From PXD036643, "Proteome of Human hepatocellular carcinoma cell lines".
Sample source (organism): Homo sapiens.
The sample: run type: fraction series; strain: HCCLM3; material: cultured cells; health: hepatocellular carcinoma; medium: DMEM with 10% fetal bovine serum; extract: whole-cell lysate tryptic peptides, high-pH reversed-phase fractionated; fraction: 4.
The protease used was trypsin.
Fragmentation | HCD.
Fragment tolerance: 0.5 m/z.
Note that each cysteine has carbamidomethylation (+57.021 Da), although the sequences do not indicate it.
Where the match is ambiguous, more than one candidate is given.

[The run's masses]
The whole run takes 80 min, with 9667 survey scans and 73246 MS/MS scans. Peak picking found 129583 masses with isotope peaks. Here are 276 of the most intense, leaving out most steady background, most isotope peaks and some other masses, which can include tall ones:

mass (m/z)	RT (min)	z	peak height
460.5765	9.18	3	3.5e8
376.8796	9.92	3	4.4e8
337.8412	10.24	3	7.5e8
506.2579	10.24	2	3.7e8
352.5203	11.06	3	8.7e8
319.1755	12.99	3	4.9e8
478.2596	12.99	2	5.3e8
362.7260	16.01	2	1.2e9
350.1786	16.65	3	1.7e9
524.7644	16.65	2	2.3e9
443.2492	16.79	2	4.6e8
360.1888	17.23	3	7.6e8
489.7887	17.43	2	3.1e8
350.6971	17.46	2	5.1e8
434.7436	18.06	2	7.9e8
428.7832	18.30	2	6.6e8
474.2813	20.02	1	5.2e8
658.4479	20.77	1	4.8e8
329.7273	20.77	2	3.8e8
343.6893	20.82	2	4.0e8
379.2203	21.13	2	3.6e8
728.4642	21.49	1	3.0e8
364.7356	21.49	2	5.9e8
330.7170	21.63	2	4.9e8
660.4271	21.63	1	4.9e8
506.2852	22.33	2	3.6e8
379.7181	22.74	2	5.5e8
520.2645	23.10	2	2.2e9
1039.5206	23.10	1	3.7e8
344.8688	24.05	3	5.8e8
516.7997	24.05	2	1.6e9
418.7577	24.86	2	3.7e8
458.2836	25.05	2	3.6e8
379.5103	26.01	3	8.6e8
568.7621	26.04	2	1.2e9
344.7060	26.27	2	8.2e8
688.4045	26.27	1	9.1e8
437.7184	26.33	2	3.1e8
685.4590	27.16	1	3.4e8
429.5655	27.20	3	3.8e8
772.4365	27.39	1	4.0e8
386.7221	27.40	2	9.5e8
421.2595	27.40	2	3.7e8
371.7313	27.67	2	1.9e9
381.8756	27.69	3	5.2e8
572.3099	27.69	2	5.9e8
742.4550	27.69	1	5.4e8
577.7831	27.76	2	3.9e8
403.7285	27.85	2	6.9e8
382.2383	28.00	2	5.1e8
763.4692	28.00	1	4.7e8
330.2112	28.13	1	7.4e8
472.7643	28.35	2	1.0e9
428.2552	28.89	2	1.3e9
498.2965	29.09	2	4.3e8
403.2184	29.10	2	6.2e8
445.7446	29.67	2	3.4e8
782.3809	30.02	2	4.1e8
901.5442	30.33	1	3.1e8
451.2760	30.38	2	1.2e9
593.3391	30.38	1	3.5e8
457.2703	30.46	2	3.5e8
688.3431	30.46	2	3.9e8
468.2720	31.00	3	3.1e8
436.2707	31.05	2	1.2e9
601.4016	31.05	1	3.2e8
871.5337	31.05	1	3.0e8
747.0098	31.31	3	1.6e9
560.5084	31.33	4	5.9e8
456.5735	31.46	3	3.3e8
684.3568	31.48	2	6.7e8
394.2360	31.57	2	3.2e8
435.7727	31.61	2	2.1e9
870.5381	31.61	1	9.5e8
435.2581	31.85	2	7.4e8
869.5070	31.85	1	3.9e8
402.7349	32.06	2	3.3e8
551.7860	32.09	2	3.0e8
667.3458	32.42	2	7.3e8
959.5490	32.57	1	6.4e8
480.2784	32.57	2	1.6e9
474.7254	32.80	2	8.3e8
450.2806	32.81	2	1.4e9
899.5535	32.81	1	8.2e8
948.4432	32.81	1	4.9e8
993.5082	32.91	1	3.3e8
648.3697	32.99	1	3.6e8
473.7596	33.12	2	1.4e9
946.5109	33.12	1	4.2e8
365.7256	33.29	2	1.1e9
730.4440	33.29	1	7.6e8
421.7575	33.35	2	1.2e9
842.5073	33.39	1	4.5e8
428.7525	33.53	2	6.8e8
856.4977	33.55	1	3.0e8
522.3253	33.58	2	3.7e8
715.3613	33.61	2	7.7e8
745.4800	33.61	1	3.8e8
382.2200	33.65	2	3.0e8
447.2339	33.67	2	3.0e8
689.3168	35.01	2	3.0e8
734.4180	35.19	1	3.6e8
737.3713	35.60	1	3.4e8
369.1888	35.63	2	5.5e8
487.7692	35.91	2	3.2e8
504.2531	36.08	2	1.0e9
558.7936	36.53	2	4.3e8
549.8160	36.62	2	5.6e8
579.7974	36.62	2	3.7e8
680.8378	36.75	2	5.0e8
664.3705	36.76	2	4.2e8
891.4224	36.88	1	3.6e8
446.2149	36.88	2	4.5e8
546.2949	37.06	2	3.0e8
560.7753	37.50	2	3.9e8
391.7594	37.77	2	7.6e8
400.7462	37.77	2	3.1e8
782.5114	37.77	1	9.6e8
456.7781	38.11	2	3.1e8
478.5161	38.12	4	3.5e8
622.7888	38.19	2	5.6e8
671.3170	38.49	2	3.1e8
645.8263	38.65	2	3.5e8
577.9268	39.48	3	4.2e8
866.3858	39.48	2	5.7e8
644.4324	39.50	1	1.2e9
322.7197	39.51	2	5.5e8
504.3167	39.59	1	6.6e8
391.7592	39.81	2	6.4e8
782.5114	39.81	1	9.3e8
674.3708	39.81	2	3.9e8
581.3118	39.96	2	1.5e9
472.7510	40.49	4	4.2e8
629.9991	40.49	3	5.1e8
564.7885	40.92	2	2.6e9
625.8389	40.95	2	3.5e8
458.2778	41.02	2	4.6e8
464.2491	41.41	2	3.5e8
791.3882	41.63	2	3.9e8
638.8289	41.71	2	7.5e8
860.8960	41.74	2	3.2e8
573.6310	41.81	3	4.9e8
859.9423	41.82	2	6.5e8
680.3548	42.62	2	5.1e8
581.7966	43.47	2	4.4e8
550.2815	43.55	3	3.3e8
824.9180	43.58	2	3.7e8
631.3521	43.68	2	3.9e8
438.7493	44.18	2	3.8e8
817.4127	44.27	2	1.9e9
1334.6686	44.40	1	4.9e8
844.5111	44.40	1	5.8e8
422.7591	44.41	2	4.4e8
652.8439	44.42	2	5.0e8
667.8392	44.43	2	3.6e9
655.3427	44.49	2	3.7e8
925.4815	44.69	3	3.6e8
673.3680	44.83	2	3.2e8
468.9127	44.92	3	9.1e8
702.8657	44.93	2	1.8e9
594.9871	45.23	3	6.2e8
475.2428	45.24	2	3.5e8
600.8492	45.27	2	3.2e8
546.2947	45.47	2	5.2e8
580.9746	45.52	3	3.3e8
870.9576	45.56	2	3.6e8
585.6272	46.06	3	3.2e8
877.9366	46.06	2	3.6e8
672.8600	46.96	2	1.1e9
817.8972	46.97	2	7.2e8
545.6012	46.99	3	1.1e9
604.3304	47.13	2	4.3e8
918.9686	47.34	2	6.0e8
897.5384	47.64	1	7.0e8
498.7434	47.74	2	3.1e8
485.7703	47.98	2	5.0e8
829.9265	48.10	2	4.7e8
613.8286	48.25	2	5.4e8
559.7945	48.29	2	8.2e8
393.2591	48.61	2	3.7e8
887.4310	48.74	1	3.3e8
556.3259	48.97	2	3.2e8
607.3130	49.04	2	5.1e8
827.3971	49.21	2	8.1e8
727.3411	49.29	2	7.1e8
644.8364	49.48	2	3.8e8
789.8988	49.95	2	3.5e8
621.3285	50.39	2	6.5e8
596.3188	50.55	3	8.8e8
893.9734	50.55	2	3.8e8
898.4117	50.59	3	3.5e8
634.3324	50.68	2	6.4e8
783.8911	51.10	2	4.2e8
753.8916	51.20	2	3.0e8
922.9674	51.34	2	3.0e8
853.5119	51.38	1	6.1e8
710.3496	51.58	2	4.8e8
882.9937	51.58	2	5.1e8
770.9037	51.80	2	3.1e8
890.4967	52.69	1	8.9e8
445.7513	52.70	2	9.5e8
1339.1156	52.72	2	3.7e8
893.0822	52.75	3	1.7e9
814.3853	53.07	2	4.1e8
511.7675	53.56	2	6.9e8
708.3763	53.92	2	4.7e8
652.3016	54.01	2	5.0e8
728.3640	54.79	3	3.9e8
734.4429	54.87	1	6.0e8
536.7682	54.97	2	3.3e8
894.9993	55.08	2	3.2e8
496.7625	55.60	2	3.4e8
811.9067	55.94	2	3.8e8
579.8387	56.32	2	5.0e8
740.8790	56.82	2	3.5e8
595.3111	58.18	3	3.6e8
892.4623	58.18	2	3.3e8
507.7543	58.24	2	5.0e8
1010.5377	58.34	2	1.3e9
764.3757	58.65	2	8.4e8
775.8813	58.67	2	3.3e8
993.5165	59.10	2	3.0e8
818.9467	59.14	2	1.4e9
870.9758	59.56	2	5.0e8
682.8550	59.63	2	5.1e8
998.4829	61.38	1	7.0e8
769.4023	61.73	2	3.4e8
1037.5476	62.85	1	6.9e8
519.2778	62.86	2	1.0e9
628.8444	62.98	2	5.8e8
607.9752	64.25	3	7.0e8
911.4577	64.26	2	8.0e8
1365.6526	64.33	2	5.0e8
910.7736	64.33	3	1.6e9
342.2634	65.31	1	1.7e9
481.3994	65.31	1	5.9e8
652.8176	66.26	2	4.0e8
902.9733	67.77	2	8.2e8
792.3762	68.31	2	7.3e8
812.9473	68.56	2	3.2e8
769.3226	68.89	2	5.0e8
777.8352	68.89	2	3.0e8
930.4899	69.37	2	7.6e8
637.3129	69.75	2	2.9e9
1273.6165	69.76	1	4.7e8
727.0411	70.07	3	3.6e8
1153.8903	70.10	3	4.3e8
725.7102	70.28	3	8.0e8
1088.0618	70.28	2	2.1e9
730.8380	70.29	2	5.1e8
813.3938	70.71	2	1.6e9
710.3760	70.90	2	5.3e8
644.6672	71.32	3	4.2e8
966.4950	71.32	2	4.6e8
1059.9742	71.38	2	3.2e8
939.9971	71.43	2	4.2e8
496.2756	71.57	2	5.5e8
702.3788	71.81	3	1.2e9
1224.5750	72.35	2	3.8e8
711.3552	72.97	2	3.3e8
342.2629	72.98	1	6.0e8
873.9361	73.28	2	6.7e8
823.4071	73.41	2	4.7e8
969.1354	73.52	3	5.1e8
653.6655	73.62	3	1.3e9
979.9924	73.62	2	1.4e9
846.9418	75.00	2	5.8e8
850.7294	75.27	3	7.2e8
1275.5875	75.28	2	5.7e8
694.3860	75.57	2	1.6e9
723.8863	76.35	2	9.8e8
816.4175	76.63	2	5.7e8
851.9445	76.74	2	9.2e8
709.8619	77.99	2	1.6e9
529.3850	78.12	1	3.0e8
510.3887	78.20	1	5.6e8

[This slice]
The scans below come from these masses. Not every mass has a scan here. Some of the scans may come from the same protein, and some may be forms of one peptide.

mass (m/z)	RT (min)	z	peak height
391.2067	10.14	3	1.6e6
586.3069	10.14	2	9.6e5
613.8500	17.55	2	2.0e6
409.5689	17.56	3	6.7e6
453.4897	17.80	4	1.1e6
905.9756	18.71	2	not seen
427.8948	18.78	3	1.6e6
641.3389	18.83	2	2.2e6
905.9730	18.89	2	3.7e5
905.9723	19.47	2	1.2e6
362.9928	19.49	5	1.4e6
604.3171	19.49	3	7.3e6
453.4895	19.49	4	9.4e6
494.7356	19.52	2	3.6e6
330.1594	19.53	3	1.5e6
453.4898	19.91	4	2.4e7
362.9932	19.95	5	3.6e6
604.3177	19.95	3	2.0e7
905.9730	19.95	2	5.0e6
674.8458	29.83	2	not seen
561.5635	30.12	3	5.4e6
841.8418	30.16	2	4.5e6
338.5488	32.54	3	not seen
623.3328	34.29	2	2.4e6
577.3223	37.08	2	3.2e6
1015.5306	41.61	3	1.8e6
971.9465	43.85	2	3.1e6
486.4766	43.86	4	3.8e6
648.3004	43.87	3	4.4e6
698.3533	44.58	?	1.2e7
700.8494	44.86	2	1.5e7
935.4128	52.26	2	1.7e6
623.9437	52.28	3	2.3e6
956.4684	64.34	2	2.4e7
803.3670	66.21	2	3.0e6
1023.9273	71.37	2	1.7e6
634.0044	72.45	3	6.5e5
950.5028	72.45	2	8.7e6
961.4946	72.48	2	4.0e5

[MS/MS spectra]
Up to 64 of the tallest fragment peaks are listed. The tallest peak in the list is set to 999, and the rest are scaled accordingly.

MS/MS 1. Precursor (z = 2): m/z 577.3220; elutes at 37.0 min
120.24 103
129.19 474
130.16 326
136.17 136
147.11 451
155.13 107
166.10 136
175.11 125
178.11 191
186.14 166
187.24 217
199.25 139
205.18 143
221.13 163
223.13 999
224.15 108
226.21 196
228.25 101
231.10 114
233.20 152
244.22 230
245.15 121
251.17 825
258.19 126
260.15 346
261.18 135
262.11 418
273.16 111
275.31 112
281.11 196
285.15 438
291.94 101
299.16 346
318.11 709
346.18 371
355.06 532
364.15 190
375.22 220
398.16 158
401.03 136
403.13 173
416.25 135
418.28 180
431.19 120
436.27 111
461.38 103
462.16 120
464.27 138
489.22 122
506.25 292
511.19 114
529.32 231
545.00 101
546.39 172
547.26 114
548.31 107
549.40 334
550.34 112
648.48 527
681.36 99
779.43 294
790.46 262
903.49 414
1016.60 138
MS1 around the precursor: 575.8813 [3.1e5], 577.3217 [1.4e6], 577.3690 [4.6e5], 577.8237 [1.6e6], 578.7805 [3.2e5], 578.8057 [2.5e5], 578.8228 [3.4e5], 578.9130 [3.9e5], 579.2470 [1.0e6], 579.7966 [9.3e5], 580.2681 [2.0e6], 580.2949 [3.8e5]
Ranking:
1. HLIGQVMIDK	99%
Fragment assignments:
m/z 147.11: y1
m/z 262.11: y2
m/z 375.22: y3
m/z 506.25: y4
m/z 790.46: y7
m/z 903.49: y8
m/z 1016.60: y9
m/z 251.17: b2
m/z 364.15: b3
m/z 549.40: b5
m/z 648.48: b6
m/z 779.43: b7
m/z 129.19: y1-18
m/z 489.22: y4-17
m/z 233.20: b2-18
m/z 346.18: b3-18
m/z 223.13: a2
m/z 550.34: b5+i

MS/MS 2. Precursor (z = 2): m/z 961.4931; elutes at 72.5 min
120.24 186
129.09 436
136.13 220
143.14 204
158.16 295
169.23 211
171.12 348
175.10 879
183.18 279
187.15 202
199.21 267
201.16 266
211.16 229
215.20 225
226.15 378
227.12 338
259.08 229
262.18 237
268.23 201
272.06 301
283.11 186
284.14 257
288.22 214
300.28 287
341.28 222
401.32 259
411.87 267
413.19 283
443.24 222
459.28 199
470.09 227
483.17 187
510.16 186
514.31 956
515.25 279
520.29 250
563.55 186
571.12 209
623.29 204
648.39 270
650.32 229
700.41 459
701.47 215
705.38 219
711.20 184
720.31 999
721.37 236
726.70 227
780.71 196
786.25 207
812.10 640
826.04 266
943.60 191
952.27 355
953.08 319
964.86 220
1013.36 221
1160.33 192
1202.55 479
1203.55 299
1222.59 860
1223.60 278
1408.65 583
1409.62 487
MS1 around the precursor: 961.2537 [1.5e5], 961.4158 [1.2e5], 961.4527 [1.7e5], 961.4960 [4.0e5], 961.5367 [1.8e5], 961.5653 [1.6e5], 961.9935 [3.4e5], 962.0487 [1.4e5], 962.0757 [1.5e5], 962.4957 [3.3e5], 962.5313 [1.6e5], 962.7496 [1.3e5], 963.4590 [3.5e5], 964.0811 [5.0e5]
Ranking:
1. AVEGLLDATSGADADLLLR with a sodium ion in place of a proton (+21.982 Da) (unlocalised)	90%
Fragment assignments:
m/z 175.10: y1
m/z 288.22: y2
m/z 401.32: y3
m/z 514.31: y4
m/z 700.41: y6
m/z 943.60: y9
m/z 1202.55: y12
m/z 812.10: y16^2
m/z 171.12: b2
m/z 300.28: b3
m/z 720.31: b7
m/z 1222.59: b13
m/z 1408.65: b15
m/z 158.16: y1-17
m/z 143.14: a2
m/z 272.06: a3
m/z 952.27: prec-18^2
m/z 515.25: y4+i
m/z 701.47: y6+i
m/z 721.37: b7+i
m/z 1203.55: y12+i
m/z 1223.60: b13+i
m/z 1409.62: b15+i

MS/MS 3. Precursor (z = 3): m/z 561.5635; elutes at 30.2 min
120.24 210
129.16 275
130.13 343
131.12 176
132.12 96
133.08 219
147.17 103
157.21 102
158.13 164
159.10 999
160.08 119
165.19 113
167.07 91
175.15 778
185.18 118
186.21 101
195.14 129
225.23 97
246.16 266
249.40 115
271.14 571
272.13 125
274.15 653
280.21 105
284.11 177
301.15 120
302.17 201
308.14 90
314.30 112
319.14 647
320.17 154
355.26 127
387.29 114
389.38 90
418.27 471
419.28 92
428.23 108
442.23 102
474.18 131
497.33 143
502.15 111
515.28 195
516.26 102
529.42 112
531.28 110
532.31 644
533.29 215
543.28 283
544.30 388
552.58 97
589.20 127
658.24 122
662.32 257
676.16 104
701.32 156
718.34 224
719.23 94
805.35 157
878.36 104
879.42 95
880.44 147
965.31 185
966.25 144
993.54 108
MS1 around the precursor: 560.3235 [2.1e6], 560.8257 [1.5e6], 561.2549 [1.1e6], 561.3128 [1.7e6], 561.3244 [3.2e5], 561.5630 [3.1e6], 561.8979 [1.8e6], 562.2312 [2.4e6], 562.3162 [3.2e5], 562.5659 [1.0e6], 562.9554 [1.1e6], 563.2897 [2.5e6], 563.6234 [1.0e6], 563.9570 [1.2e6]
Ranking:
1. FCGHSSECWNVGSR	99%
Fragment assignments:
m/z 175.15: y1
m/z 319.14: y3
m/z 418.27: y4
m/z 532.31: y5
m/z 718.34: y6
m/z 878.36: y7
m/z 308.14: b2
m/z 502.15: b4
m/z 589.20: b5
m/z 805.35: b7
m/z 965.31: b8
m/z 158.13: y1-17
m/z 301.15: y3-18
m/z 302.17: y3-17
m/z 515.28: y5-17
m/z 701.32: y6-17
m/z 658.24: b6-18
m/z 280.21: a2
m/z 474.18: a4 or b8-18^2
m/z 159.10: immonium W
m/z 419.28: y4+i
m/z 533.29: y5+i
m/z 719.23: y6+i
m/z 966.25: b8+i

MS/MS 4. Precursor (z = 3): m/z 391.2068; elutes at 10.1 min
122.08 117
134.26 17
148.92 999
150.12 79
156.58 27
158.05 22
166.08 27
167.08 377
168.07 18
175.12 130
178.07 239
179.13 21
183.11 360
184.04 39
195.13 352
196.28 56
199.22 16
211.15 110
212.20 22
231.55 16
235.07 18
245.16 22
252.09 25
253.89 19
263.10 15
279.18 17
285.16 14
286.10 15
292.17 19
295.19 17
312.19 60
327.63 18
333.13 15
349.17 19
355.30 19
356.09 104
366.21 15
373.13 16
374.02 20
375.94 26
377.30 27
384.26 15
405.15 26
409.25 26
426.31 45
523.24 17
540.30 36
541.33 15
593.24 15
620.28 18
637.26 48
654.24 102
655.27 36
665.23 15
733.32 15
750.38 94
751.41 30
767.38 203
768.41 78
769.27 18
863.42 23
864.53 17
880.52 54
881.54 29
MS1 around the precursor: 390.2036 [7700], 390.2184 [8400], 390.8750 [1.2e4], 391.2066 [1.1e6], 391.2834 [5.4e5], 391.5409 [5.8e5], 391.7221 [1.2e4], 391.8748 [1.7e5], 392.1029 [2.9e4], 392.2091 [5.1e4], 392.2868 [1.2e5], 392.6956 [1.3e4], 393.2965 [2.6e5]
Ranking:
1. GHPILNNNHR	99%
Fragment assignments:
m/z 175.12: y1
m/z 312.19: y2
m/z 156.58: y2^2
m/z 426.31: y3
m/z 540.30: y4
m/z 654.24: y5
m/z 767.38: y6
m/z 880.52: y7
m/z 195.13: b2
m/z 405.15: b4
m/z 158.05: y1-17
m/z 409.25: y3-17
m/z 637.26: y5-17
m/z 750.38: y6-17
m/z 178.07: b2-17
m/z 167.08: a2
m/z 541.33: y4+i
m/z 655.27: y5+i
m/z 751.41: y6-17+i
m/z 768.41: y6+i
m/z 881.54: y7+i

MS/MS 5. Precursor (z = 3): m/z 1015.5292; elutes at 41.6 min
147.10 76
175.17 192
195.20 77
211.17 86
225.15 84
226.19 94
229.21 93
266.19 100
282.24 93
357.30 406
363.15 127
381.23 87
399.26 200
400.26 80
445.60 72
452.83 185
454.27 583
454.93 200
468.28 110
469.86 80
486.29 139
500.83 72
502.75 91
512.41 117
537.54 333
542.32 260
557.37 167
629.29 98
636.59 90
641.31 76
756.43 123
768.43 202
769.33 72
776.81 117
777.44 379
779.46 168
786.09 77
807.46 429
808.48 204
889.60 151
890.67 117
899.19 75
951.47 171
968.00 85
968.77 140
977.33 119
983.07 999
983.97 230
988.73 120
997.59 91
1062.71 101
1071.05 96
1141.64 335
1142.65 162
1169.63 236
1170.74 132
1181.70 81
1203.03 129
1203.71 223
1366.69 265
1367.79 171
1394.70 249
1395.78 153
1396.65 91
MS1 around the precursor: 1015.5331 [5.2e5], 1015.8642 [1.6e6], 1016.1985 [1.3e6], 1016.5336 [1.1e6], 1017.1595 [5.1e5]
Ranking:
1. AATAARPPAPPPAPQPPSPTPS[+79.9663]PPRPTLAR	80%
2. AATAARPPAPPPAPQPPS[+79.9663]PTPSPPRPTLAR	10%
Positional isomers that this scan does not fully resolve.
Fragment assignments (first sequence):
m/z 175.17: y1
m/z 557.37: y5
m/z 357.30: y6^2
m/z 454.27: y8^2
m/z 1071.05: y20^2
m/z 1203.71: y23^2
m/z 542.32: b6
m/z 807.46: b9
m/z 452.83: b10^2
m/z 1169.63: b13
m/z 1394.70: b15
m/z 229.21: y2-17
m/z 537.54: y10-98^2
m/z 226.19: b3-18
m/z 786.09: b17-18^2
m/z 779.46: a9
m/z 1141.64: a13
m/z 889.60: y17-98^2 or y8-18
m/z 983.07: prec-98^3
m/z 808.48: b9+i
m/z 1170.74: b13+i
m/z 1395.78: b15+i

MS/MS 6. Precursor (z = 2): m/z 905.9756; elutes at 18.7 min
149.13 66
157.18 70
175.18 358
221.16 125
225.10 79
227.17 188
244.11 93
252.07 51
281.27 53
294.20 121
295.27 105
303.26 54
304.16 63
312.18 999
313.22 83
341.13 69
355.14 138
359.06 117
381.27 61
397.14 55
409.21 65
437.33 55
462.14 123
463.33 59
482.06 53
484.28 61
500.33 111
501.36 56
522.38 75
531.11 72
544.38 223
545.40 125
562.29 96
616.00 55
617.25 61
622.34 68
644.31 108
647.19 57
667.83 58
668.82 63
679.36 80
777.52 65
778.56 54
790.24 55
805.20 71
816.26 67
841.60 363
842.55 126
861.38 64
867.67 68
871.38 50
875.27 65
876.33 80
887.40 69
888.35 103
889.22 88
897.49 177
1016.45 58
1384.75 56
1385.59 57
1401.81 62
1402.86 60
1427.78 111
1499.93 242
Ranking:
1. SRPLANGHPILNNN[+0.9840]HR	90%
Fragment assignments:
m/z 175.18: y1
m/z 312.18: y2
m/z 644.31: y11^2
m/z 244.11: b2
m/z 341.13: b3
m/z 1384.75: b13
m/z 1499.93: b14
m/z 157.18: y1-18
m/z 294.20: y2-18
m/z 409.21: y3-18
m/z 227.17: b2-17
m/z 437.33: b4-17
m/z 622.34: b6-17
m/z 679.36: b7-17 or y12^2
m/z 1385.59: b13+i

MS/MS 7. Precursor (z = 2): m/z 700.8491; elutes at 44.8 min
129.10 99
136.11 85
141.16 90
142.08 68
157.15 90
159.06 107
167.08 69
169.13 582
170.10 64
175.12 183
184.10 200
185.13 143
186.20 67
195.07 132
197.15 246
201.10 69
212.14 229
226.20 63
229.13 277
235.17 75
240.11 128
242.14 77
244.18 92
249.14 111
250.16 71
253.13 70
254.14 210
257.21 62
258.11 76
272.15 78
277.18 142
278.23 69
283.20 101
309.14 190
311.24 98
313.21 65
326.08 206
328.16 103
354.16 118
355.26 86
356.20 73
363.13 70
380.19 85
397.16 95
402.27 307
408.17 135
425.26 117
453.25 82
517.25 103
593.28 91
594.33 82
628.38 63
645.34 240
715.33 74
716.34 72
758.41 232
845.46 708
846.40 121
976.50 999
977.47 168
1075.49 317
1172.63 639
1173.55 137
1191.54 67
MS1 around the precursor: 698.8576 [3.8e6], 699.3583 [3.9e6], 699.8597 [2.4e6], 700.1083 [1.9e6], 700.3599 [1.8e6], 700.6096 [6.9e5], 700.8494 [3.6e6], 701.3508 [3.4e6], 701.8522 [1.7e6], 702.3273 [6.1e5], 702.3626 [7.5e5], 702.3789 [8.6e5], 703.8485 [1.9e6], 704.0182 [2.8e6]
Ranking:
1. NNPVMSLQDQVR	99%
Fragment assignments:
m/z 175.12: y1
m/z 402.27: y3
m/z 517.25: y4
m/z 645.34: y5
m/z 758.41: y6
m/z 380.19: y6^2
m/z 845.46: y7
m/z 976.50: y8
m/z 1075.49: y9
m/z 1172.63: y10
m/z 229.13: b2
m/z 326.08: b3
m/z 425.26: b4
m/z 157.15: y1-18
m/z 257.21: y2-17
m/z 628.38: y5-17
m/z 212.14: b2-17
m/z 309.14: b3-17
m/z 408.17: b4-17
m/z 201.10: a2
m/z 397.16: a4
m/z 846.40: y7+i
m/z 977.47: y8+i
m/z 1173.55: y10+i

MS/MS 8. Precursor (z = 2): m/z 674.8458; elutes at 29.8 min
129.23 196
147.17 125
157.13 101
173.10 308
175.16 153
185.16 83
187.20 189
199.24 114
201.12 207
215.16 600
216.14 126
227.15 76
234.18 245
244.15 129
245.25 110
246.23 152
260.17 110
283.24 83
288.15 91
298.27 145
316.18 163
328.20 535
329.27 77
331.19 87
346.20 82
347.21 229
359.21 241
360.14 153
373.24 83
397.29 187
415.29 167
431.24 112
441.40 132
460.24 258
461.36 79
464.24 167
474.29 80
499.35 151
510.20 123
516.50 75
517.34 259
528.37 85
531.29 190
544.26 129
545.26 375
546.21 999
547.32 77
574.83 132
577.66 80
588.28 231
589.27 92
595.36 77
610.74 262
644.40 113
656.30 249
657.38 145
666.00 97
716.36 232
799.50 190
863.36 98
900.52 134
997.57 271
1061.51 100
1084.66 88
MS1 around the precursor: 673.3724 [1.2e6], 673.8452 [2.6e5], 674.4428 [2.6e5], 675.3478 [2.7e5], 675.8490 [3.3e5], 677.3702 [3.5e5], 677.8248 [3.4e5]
Ranking:
1. SLSPTM[+15.9949]QAGTIAR	99%
Fragment assignments:
m/z 175.16: y1
m/z 246.23: y2
m/z 359.21: y3
m/z 460.24: y4
m/z 517.34: y5
m/z 588.28: y6
m/z 716.36: y7
m/z 863.36: y8
m/z 1061.51: y10
m/z 531.29: y10^2
m/z 574.83: y11^2
m/z 201.12: b2
m/z 288.15: b3
m/z 157.13: y1-18
m/z 173.10: a2
m/z 260.17: a3
m/z 666.00: prec-18^2
m/z 461.36: y4+i
m/z 589.27: y6+i

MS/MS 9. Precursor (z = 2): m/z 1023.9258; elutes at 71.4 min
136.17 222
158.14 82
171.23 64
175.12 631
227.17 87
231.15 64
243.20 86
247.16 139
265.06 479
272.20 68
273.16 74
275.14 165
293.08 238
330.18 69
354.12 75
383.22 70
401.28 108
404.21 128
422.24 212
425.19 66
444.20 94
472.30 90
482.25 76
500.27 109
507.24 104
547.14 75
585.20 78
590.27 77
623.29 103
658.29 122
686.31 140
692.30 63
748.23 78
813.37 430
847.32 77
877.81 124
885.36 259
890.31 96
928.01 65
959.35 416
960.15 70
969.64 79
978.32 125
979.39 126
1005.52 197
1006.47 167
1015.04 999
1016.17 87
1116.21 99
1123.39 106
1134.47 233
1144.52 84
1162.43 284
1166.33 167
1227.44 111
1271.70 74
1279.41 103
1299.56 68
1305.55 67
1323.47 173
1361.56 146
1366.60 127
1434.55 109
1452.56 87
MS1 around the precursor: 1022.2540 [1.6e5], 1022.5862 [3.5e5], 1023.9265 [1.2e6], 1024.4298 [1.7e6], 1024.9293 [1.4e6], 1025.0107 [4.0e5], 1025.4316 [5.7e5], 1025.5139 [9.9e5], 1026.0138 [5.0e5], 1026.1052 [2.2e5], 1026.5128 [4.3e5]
Ranking:
1. EYELESLFEHYCYSR plus a sodium ion in place of a proton (+21.982 Da), site not determined	90%
Fragment assignments:
m/z 175.12: y1
m/z 425.19: y3
m/z 585.20: y4
m/z 748.23: y5
m/z 885.36: y6
m/z 1361.56: y10
m/z 877.81: y13^2
m/z 959.35: y14^2
m/z 293.08: b2
m/z 444.20: b3
m/z 686.31: b5
m/z 1162.43: b9
m/z 1299.56: b10
m/z 158.14: y1-17
m/z 275.14: b2-18
m/z 265.06: a2
m/z 658.29: a5
m/z 1134.47: a9
m/z 1144.52: b9-18 or y8-17
m/z 1015.04: prec-18^2
m/z 136.17: immonium Y

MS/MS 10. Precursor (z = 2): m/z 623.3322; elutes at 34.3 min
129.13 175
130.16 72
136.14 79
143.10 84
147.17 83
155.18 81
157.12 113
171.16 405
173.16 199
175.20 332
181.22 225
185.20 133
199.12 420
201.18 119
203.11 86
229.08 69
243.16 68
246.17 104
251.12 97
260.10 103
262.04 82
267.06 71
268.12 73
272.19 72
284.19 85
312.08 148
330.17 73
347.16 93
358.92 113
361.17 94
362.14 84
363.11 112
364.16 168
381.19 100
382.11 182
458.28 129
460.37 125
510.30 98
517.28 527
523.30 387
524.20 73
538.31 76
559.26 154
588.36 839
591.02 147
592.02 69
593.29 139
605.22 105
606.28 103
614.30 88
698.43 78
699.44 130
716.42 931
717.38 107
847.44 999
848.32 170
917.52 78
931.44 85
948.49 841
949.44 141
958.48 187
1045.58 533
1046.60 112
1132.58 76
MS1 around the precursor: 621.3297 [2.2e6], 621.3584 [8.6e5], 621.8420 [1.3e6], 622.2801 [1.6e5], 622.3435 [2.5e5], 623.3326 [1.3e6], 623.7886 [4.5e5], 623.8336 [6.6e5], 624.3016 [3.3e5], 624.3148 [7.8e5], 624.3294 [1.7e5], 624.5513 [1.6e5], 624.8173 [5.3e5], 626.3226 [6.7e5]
Compared with scan 8, the neutral mass is about 103.03 Da lighter. Recurring here: that scan's y1, y2, y4, y5, y6 and y7. Moved by the same mass, divided by the ion's charge: scan 8's y11^2 to 523.30 (y10^2 here).
Ranking:
1. LSPTMQAGTIAR	99%
Fragment assignments:
m/z 175.20: y1
m/z 246.17: y2
m/z 460.37: y4
m/z 517.28: y5
m/z 588.36: y6
m/z 716.42: y7
m/z 358.92: y7^2
m/z 847.44: y8
m/z 948.49: y9
m/z 1045.58: y10
m/z 523.30: y10^2
m/z 1132.58: y11
m/z 201.18: b2
m/z 157.12: y1-18
m/z 229.08: y2-17
m/z 698.43: y7-18
m/z 931.44: y9-17
m/z 381.19: b4-18
m/z 173.16: a2
m/z 614.30: prec-18^2
m/z 717.38: y7+i
m/z 848.32: y8+i
m/z 949.44: y9+i
m/z 1046.60: y10+i

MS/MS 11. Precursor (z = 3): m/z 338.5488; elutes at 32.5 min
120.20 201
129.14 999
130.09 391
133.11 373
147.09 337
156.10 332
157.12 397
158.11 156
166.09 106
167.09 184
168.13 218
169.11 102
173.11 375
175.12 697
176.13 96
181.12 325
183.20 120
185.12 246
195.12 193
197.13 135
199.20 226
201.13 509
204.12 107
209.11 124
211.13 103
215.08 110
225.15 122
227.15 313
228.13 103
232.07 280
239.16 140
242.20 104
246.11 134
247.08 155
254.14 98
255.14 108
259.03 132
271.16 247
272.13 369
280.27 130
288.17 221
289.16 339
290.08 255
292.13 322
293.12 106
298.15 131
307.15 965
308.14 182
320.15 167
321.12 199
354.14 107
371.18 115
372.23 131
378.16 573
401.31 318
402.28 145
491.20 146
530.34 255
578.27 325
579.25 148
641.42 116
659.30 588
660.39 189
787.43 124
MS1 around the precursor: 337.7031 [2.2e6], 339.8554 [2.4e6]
Ranking:
1. LIKEELIR	90%
Fragment assignments:
m/z 175.12: y1
m/z 288.17: y2
m/z 401.31: y3
m/z 201.13: y3^2
m/z 530.34: y4
m/z 659.30: y5
m/z 787.43: y6
m/z 227.15: b2
m/z 307.15: b5^2
m/z 157.12: y1-18
m/z 271.16: y2-17
m/z 199.20: a2
m/z 660.39: y5+i

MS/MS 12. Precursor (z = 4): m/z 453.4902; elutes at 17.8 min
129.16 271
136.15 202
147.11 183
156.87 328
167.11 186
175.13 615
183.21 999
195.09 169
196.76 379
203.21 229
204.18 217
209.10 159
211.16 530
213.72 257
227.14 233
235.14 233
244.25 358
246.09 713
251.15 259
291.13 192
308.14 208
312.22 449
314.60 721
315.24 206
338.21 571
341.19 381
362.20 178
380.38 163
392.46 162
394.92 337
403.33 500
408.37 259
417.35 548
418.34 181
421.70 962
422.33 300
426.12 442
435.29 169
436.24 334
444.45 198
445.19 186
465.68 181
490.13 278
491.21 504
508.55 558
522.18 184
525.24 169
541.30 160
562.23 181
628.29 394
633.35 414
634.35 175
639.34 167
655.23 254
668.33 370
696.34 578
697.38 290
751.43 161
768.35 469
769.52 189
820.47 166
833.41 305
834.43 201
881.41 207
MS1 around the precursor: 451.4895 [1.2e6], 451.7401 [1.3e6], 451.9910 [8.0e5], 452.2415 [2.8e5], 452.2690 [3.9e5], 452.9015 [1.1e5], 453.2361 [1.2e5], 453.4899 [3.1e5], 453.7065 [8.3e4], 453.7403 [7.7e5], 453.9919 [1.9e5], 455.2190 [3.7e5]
Same neutral mass as scan 6, in a different charge state. A modification may sit on another residue here, which would move the fragments between the two sites. The peaks in common include that scan's b2, b3, y1 and y2.
Ranking:
1. SRPLANGHPILNN[+0.9840]NHR	80%
2. SRPLANGHPILNNN[+0.9840]HR	10%
Positional isomers that this scan does not fully resolve.
Fragment assignments (first sequence):
m/z 175.13: y1
m/z 312.22: y2
m/z 426.12: y3
m/z 213.72: y3^2
m/z 541.30: y4
m/z 655.23: y5
m/z 768.35: y6
m/z 881.41: y7
m/z 491.21: y13^3
m/z 244.25: b2
m/z 341.19: b3
m/z 525.24: b5
m/z 639.34: b6
m/z 696.34: b7
m/z 833.41: b8
m/z 417.35: b8^2
m/z 465.68: b9^2
m/z 522.18: b10^2
m/z 227.14: b2-17
m/z 436.24: b4-18
m/z 408.37: b8-18^2
m/z 697.38: b7+i
m/z 769.52: y6+i
m/z 834.43: b8+i

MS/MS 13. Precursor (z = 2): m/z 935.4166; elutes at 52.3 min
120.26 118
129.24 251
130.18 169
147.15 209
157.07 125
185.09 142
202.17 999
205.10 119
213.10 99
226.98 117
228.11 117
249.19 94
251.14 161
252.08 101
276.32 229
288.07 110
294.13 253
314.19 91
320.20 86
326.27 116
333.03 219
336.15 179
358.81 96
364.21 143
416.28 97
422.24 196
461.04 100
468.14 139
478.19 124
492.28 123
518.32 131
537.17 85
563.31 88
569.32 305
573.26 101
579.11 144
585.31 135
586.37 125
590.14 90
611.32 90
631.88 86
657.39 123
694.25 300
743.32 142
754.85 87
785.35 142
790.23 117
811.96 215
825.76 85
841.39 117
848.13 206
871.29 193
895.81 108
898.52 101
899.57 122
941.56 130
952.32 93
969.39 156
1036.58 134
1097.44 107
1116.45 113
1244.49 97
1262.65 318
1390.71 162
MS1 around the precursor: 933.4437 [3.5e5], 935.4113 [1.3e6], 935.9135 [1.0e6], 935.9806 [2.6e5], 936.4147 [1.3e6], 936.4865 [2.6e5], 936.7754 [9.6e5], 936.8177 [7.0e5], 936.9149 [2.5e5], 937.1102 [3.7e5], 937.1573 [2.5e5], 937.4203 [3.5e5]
Ranking:
1. SNMFGAPEHNTDFGAFK	99%
Fragment assignments:
m/z 147.15: y1
m/z 294.13: y2
m/z 422.24: y4
m/z 569.32: y5
m/z 785.35: y7
m/z 899.57: y8
m/z 1036.58: y9
m/z 1262.65: y11
m/z 631.88: y11^2
m/z 1390.71: y13
m/z 202.17: b2
m/z 333.03: b3
m/z 537.17: b5
m/z 1244.49: y11-18
m/z 185.09: b2-17
m/z 590.14: b6-18
m/z 120.26: immonium F

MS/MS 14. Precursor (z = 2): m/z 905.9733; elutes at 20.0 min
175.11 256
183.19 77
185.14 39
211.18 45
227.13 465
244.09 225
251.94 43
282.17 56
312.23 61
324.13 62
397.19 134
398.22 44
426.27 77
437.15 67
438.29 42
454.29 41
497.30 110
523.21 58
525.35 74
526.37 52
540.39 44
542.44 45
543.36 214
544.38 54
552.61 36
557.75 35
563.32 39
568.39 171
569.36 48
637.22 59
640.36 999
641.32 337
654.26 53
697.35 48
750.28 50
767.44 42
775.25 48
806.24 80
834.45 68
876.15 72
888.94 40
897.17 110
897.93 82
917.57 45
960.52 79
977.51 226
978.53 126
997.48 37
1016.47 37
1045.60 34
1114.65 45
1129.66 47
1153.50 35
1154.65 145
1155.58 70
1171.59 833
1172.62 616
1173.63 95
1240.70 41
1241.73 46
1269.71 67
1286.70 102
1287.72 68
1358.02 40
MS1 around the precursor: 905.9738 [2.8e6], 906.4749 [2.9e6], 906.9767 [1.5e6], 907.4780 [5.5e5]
Same precursor as scan 6. A modification may sit on another residue here, which would move the fragments between the two sites. Recurring here: that scan's b2, y1 and y2.
Ranking:
1. SRPLAN[+0.9840]GHPILNNNHR	99%
Fragment assignments:
m/z 175.11: y1
m/z 312.23: y2
m/z 540.39: y4
m/z 654.26: y5
m/z 767.44: y6
m/z 977.51: y8
m/z 1114.65: y9
m/z 557.75: y9^2
m/z 1171.59: y10
m/z 1286.70: y11
m/z 244.09: b2
m/z 454.29: b4
m/z 525.35: b5
m/z 640.36: b6
m/z 697.35: b7
m/z 834.45: b8
m/z 523.21: y4-17
m/z 637.22: y5-17
m/z 960.52: y8-17
m/z 1154.65: y10-17
m/z 1269.71: y11-17
m/z 227.13: b2-17
m/z 324.13: b3-17
m/z 437.15: b4-17
m/z 497.30: a5
m/z 1129.66: a11
m/z 897.17: prec-18^2
m/z 641.32: b6+i
m/z 978.53: y8+i
m/z 1155.58: y10-17+i
m/z 1172.62: y10+i
m/z 1287.72: y11+i

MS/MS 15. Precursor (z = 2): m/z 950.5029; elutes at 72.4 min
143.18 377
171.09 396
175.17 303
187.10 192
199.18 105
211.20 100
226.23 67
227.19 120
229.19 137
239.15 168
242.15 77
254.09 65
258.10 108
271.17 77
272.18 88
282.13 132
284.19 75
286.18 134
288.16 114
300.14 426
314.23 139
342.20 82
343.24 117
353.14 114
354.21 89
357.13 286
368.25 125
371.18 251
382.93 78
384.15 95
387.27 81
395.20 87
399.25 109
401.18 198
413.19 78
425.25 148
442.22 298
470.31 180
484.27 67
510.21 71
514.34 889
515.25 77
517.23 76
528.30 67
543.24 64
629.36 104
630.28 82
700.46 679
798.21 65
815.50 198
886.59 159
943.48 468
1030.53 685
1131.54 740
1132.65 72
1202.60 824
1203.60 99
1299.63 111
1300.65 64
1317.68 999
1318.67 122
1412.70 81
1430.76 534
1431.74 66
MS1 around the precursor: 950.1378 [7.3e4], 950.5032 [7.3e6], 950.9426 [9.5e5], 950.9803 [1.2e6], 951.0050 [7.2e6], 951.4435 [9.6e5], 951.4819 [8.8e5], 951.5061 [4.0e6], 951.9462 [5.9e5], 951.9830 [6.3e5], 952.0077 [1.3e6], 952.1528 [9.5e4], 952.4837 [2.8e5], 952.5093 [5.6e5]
Against scan 2, the neutral mass is about 21.98 Da lighter. Recurring here: that scan's b3, y1, y2, y3, y4, y6, y9 and y12.
Ranking:
1. AVEGLLDATSGADADLLLR	99%
Fragment assignments:
m/z 175.17: y1
m/z 288.16: y2
m/z 401.18: y3
m/z 514.34: y4
m/z 629.36: y5
m/z 700.46: y6
m/z 815.50: y7
m/z 886.59: y8
m/z 943.48: y9
m/z 1030.53: y10
m/z 1131.54: y11
m/z 1202.60: y12
m/z 1317.68: y13
m/z 1430.76: y14
m/z 171.09: b2
m/z 300.14: b3
m/z 357.13: b4
m/z 470.31: b5
m/z 271.17: y2-17
m/z 384.15: y3-17
m/z 1299.63: y13-18
m/z 1412.70: y14-18
m/z 282.13: b3-18
m/z 143.18: a2
m/z 272.18: a3
m/z 442.22: a5
m/z 515.25: y4+i
m/z 1132.65: y11+i
m/z 1203.60: y12+i
m/z 1318.67: y13+i
m/z 1431.74: y14+i

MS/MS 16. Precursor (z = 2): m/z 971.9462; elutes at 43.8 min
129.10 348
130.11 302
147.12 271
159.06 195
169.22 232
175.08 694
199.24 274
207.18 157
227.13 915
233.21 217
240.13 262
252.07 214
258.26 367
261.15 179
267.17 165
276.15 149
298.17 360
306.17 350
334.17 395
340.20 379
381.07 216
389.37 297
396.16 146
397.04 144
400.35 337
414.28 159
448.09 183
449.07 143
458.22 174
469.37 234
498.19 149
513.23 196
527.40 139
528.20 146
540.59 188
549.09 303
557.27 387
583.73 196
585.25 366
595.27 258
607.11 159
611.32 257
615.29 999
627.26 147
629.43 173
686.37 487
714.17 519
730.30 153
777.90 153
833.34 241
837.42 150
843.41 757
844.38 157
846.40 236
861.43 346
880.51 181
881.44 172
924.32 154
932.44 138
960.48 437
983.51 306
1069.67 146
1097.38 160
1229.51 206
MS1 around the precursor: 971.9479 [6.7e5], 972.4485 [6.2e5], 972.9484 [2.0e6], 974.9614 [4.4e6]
Ranking:
1. FWNHEFVHCAPEIEK	99%
Fragment assignments:
m/z 147.12: y1
m/z 276.15: y2
m/z 389.37: y3
m/z 686.37: y6
m/z 846.40: y7
m/z 983.51: y8
m/z 334.17: b2
m/z 448.09: b3
m/z 585.25: b4
m/z 714.17: b5
m/z 861.43: b6
m/z 960.48: b7
m/z 1097.38: b8
m/z 629.43: b9^2
m/z 777.90: b12^2
m/z 129.10: y1-18
m/z 843.41: b6-18
m/z 306.17: a2
m/z 557.27: a4
m/z 833.34: a6
m/z 932.44: a7
m/z 615.29: y5 or y10^2
m/z 1229.51: y10 or a9
m/z 159.06: immonium W

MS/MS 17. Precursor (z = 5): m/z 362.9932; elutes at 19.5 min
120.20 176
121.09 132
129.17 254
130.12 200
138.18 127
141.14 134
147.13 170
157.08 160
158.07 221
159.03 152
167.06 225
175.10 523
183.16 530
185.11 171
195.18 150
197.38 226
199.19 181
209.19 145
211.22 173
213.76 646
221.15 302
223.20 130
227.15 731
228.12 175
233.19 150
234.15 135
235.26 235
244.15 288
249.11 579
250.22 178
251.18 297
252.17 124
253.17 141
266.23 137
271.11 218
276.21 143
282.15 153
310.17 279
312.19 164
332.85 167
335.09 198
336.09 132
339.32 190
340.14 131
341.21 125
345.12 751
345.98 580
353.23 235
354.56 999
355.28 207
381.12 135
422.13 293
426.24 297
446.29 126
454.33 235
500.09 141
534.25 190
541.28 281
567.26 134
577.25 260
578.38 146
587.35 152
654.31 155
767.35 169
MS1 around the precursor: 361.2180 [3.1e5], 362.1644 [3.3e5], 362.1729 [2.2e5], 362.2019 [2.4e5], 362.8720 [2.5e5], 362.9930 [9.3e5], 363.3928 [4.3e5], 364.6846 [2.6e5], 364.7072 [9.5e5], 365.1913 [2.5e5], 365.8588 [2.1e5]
The same neutral mass as scan 14, in a different charge state and at about the same time. The peaks in common include scan 14's b2, b4, y1, y2, y5 and y6.
Ranking:
1. SRPLAN[+0.9840]GHPILNNNHR	85%
2. SRPLANGHPILNN[+0.9840]NHR	10%
Positional isomers that this scan does not fully resolve.
Fragment assignments (first sequence):
m/z 175.10: y1
m/z 312.19: y2
m/z 426.24: y3
m/z 213.76: y3^2
m/z 654.31: y5
m/z 767.35: y6
m/z 244.15: b2
m/z 454.33: b4

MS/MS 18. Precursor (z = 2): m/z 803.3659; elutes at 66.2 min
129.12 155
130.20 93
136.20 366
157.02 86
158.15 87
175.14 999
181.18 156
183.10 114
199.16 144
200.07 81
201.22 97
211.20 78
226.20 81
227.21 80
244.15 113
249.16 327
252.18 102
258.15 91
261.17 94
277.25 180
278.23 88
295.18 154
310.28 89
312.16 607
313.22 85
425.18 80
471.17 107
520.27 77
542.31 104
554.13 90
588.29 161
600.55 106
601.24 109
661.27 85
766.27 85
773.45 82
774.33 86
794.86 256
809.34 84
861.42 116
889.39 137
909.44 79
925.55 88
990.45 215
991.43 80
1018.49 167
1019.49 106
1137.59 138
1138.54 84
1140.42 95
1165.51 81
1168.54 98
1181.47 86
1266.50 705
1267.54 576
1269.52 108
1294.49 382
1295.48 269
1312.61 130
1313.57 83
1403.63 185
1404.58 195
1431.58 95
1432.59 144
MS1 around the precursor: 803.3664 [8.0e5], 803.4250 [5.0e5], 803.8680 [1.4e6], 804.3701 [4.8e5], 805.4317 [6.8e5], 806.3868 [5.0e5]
Ranking:
1. LYENFISEFEHR, carrying a sodium ion in place of a proton (+21.982 Da) at an undetermined site	90%
Fragment assignments:
m/z 175.14: y1
m/z 312.16: y2
m/z 588.29: y4
m/z 277.25: b2
m/z 542.31: b4
m/z 889.39: b7
m/z 1018.49: b8
m/z 1165.51: b9
m/z 1294.49: b10
m/z 1431.58: b11
m/z 157.02: y1-18
m/z 158.15: y1-17
m/z 295.18: y2-17
m/z 249.16: a2
m/z 661.27: a5
m/z 774.33: a6
m/z 861.42: a7
m/z 990.45: a8
m/z 1403.63: a11
m/z 136.20: immonium Y
m/z 1019.49: b8+i
m/z 1295.48: b10+i

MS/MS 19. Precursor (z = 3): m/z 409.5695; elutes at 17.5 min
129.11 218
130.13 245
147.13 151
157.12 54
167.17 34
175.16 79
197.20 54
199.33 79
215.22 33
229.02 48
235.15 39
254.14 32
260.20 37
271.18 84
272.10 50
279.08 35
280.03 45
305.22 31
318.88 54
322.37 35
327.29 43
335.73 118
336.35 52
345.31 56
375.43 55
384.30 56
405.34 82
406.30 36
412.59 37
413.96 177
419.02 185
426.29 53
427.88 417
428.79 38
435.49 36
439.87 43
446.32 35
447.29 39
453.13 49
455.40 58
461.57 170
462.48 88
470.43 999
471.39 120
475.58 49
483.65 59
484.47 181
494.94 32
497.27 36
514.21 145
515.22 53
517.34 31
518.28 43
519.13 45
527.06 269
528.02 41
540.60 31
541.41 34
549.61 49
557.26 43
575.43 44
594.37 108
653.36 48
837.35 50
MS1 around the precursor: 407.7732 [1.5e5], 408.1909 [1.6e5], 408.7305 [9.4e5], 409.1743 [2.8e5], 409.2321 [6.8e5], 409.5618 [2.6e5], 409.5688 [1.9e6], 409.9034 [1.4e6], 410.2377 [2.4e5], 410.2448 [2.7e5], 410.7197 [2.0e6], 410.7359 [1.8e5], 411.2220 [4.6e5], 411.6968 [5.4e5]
Ranking:
1. RNQDRPSLLK	99%
Fragment assignments:
m/z 147.13: y1
m/z 260.20: y2
m/z 557.26: y5
m/z 271.18: b2
m/z 514.21: b4
m/z 335.73: b5^2
m/z 427.88: b7^2
m/z 484.47: b8^2
m/z 130.13: y1-17
m/z 527.06: y9-18^2
m/z 254.14: b2-17
m/z 497.27: b4-17
m/z 419.02: b7-18^2
m/z 129.11: a1 or y1-18
m/z 515.22: b4+i

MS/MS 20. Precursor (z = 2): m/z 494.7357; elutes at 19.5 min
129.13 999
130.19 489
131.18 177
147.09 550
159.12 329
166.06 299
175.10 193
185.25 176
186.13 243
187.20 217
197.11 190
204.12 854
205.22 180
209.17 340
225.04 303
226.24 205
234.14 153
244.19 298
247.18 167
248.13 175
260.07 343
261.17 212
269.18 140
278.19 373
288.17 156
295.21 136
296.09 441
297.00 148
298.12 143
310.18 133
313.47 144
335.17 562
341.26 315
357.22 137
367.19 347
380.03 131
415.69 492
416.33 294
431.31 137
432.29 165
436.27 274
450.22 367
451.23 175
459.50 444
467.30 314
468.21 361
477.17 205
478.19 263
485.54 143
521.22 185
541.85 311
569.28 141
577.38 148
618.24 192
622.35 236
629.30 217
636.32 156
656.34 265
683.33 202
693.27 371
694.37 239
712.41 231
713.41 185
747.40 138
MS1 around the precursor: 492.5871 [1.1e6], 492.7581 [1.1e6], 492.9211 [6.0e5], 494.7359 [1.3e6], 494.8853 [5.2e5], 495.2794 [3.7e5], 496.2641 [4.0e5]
Ranking:
1. ASHATWMGK	99%
Fragment assignments:
m/z 147.09: y1
m/z 204.12: y2
m/z 335.17: y3
m/z 521.22: y4
m/z 622.35: y5
m/z 693.27: y6
m/z 415.69: y7^2
m/z 459.50: y8^2
m/z 296.09: b3
m/z 367.19: b4
m/z 468.21: b5
m/z 129.13: y1-18
m/z 186.13: y2-18
m/z 278.19: b3-18
m/z 636.32: b6-18
m/z 159.12: immonium W

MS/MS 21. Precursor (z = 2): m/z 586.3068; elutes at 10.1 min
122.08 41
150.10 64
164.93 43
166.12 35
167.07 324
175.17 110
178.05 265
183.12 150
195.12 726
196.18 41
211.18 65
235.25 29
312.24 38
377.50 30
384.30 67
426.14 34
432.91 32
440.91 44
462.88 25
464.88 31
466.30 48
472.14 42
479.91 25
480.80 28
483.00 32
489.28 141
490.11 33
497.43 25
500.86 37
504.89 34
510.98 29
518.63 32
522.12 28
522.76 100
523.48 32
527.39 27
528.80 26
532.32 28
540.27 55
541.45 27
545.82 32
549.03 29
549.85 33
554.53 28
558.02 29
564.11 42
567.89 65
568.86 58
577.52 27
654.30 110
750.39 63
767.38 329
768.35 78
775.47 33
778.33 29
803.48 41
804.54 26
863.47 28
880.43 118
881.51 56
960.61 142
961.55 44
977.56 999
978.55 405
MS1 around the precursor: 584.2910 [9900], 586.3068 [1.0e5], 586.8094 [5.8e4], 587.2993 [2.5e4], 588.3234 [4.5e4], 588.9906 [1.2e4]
Same neutral mass as scan 4, at another charge and at about the same time. The peaks in common include scan 4's b2, y1, y2, y3, y4, y5, y6 and y7.
Ranking:
1. GHPILNNNHR	99%
Fragment assignments:
m/z 175.17: y1
m/z 312.24: y2
m/z 426.14: y3
m/z 540.27: y4
m/z 654.30: y5
m/z 767.38: y6
m/z 880.43: y7
m/z 977.56: y8
m/z 489.28: y8^2
m/z 195.12: b2
m/z 750.39: y6-17
m/z 863.47: y7-17
m/z 960.61: y8-17
m/z 178.05: b2-17
m/z 167.07: a2
m/z 768.35: y6+i
m/z 881.51: y7+i
m/z 961.55: y8-17+i
m/z 978.55: y8+i

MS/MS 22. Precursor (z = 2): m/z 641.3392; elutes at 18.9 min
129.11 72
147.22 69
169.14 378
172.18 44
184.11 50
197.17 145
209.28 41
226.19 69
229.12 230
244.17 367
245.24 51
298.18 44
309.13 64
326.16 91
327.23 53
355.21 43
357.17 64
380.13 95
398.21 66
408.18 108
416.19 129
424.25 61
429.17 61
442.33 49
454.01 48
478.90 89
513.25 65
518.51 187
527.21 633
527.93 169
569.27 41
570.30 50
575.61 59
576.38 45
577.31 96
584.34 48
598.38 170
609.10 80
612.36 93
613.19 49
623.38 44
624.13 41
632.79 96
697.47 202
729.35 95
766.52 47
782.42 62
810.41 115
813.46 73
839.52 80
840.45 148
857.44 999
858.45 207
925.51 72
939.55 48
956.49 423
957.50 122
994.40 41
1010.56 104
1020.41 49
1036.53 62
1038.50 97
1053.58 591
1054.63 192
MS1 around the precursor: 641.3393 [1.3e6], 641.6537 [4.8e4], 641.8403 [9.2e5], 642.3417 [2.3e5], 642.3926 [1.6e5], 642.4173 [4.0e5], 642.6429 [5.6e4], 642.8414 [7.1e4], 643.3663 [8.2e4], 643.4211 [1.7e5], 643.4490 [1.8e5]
Ranking:
1. GGNPVCVRPTPK	99%
Fragment assignments:
m/z 147.22: y1
m/z 244.17: y2
m/z 442.33: y4
m/z 598.38: y5
m/z 697.47: y6
m/z 857.44: y7
m/z 956.49: y8
m/z 478.90: y8^2
m/z 1053.58: y9
m/z 527.21: y9^2
m/z 584.34: y10^2
m/z 229.12: b3
m/z 326.16: b4
m/z 840.45: b8
m/z 1038.50: b10
m/z 129.11: y1-18
m/z 226.19: y2-18
m/z 424.25: y4-18
m/z 839.52: y7-18
m/z 939.55: y8-17
m/z 1036.53: y9-17
m/z 518.51: y9-18^2
m/z 309.13: b4-17
m/z 408.18: b5-17
m/z 1020.41: b10-18
m/z 298.18: a4
m/z 1010.56: a10
m/z 858.45: y7+i
m/z 957.50: y8+i
m/z 1054.63: y9+i

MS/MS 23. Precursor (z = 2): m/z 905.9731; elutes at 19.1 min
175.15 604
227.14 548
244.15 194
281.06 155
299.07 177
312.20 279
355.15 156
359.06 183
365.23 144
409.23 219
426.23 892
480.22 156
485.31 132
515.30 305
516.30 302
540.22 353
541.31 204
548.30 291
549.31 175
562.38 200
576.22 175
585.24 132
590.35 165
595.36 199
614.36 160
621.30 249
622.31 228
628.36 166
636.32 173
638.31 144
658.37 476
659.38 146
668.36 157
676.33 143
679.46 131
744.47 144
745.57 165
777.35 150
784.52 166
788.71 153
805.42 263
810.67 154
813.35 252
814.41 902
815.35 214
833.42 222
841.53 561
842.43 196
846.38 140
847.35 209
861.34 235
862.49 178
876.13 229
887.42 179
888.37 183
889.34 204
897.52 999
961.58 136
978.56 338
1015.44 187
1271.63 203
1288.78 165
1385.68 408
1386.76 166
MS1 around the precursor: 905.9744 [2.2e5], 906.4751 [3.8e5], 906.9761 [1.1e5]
Same precursor as scan 14. A modification may sit on another residue here, which would move the fragments between the two sites. Recurring here: that scan's b2, y1 and y2.
Ranking:
1. SRPLANGHPILNN[+0.9840]NHR	55%
2. SRPLANGHPILN[+0.9840]NNHR	45%
Positional isomers that this scan does not fully resolve.
Fragment assignments (first sequence):
m/z 175.15: y1
m/z 312.20: y2
m/z 426.23: y3
m/z 978.56: y8
m/z 784.52: y14^2
m/z 244.15: b2
m/z 833.42: b8
m/z 1385.68: b13
m/z 409.23: y3-17
m/z 638.31: y5-17
m/z 227.14: b2-17
m/z 621.30: b6-18
m/z 668.36: a7
m/z 805.42: a8
m/z 679.46: y12^2 or b7-17
m/z 1386.76: b13+i

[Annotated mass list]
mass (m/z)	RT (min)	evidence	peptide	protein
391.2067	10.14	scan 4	GHPILNNNHR	CERS2
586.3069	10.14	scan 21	GHPILNNNHR	CERS2
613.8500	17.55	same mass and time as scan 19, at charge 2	RNQDRPSLLK	CERS2
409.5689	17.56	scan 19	RNQDRPSLLK	CERS2
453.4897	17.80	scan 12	SRPLANGHPILNN[+0.9840]NHR (site uncertain)	CERS2
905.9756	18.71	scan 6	SRPLANGHPILNNN[+0.9840]HR	CERS2
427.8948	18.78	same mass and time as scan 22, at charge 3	GGNPVCVRPTPK	PCLAF
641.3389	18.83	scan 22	GGNPVCVRPTPK	PCLAF
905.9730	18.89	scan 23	SRPLANGHPILNN[+0.9840]NHR (site uncertain)	CERS2
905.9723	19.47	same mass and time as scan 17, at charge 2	SRPLAN[+0.9840]GHPILNNNHR (site uncertain)	CERS2
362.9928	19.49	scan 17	SRPLAN[+0.9840]GHPILNNNHR (site uncertain)	CERS2
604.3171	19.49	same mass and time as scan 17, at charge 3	SRPLAN[+0.9840]GHPILNNNHR (site uncertain)	CERS2
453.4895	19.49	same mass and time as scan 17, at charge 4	SRPLAN[+0.9840]GHPILNNNHR (site uncertain)	CERS2
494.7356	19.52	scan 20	ASHATWMGK	PEPD
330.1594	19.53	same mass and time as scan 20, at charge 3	ASHATWMGK	PEPD
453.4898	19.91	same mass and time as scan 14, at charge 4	SRPLAN[+0.9840]GHPILNNNHR	CERS2
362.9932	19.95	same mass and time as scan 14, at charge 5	SRPLAN[+0.9840]GHPILNNNHR	CERS2
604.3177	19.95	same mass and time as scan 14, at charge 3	SRPLAN[+0.9840]GHPILNNNHR	CERS2
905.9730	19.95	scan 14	SRPLAN[+0.9840]GHPILNNNHR	CERS2
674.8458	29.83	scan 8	SLSPTM[+15.9949]QAGTIAR	DLAT
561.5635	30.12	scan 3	FCGHSSECWNVGSR	HS2ST1
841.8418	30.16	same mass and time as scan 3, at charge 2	FCGHSSECWNVGSR	HS2ST1
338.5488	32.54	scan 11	LIKEELIR	DDX46 (or a close relative)
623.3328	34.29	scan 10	LSPTMQAGTIAR	DLAT
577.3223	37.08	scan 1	HLIGQVMIDK	TRMT5
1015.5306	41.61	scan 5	AATAARPPAPPPAPQPPSPTPS[+79.9663]PPRPTLAR (site uncertain)	AKT1S1
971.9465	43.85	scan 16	FWNHEFVHCAPEIEK	CNOT1
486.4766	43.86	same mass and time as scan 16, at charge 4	FWNHEFVHCAPEIEK	CNOT1
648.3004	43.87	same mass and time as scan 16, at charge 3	FWNHEFVHCAPEIEK	CNOT1
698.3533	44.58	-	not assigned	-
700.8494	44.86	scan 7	NNPVMSLQDQVR	HS2ST1
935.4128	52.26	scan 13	SNMFGAPEHNTDFGAFK	C2orf69
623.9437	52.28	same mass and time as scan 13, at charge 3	SNMFGAPEHNTDFGAFK	C2orf69
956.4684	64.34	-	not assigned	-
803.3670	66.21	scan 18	LYENFISEFEHR and a sodium ion in place of a proton (+21.982 Da), position not fixed by the fragments	PSMD13
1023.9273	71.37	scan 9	EYELESLFEHYCYSR, carrying a sodium ion in place of a proton (+21.982 Da) at an undetermined site	PEPD
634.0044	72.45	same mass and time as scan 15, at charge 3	AVEGLLDATSGADADLLLR	CNOT1
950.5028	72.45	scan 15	AVEGLLDATSGADADLLLR	CNOT1
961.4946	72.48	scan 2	AVEGLLDATSGADADLLLR and a sodium ion in place of a proton (+21.982 Da), position not fixed by the fragments	CNOT1

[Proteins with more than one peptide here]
- Scans 2, 15 and 16: 2 peptides of CCR4-NOT transcription complex subunit 1 (CNOT1, A5YKK6). These scans cover residues 1665-1683 and 2337-2351 of its 2376 residues.
- Scans 3 and 7: 2 peptides of Heparan sulfate 2-O-sulfotransferase 1 (HS2ST1, Q7LGA3). These scans cover residues 112-123 and 221-234 of its 356 residues.
- Scans 4, 6, 12, 14, 17, 19, 21 and 23: 3 peptides of Ceramide synthase 2 (CERS2, Q96G23). These scans cover residues 122-131 and 362-377 of its 380 residues.
- Scans 8 and 10: 2 peptides of Dihydrolipoyllysine-residue acetyltransferase component of pyruvate dehydrogenase complex, mitochondrial (DLAT, P10515). These scans cover residues 98-110 of its 647 residues.
- Scans 9 and 20: 2 peptides of Xaa-Pro dipeptidase (PEPD, P12955). These scans cover residues 102-110 and 219-233 of its 493 residues.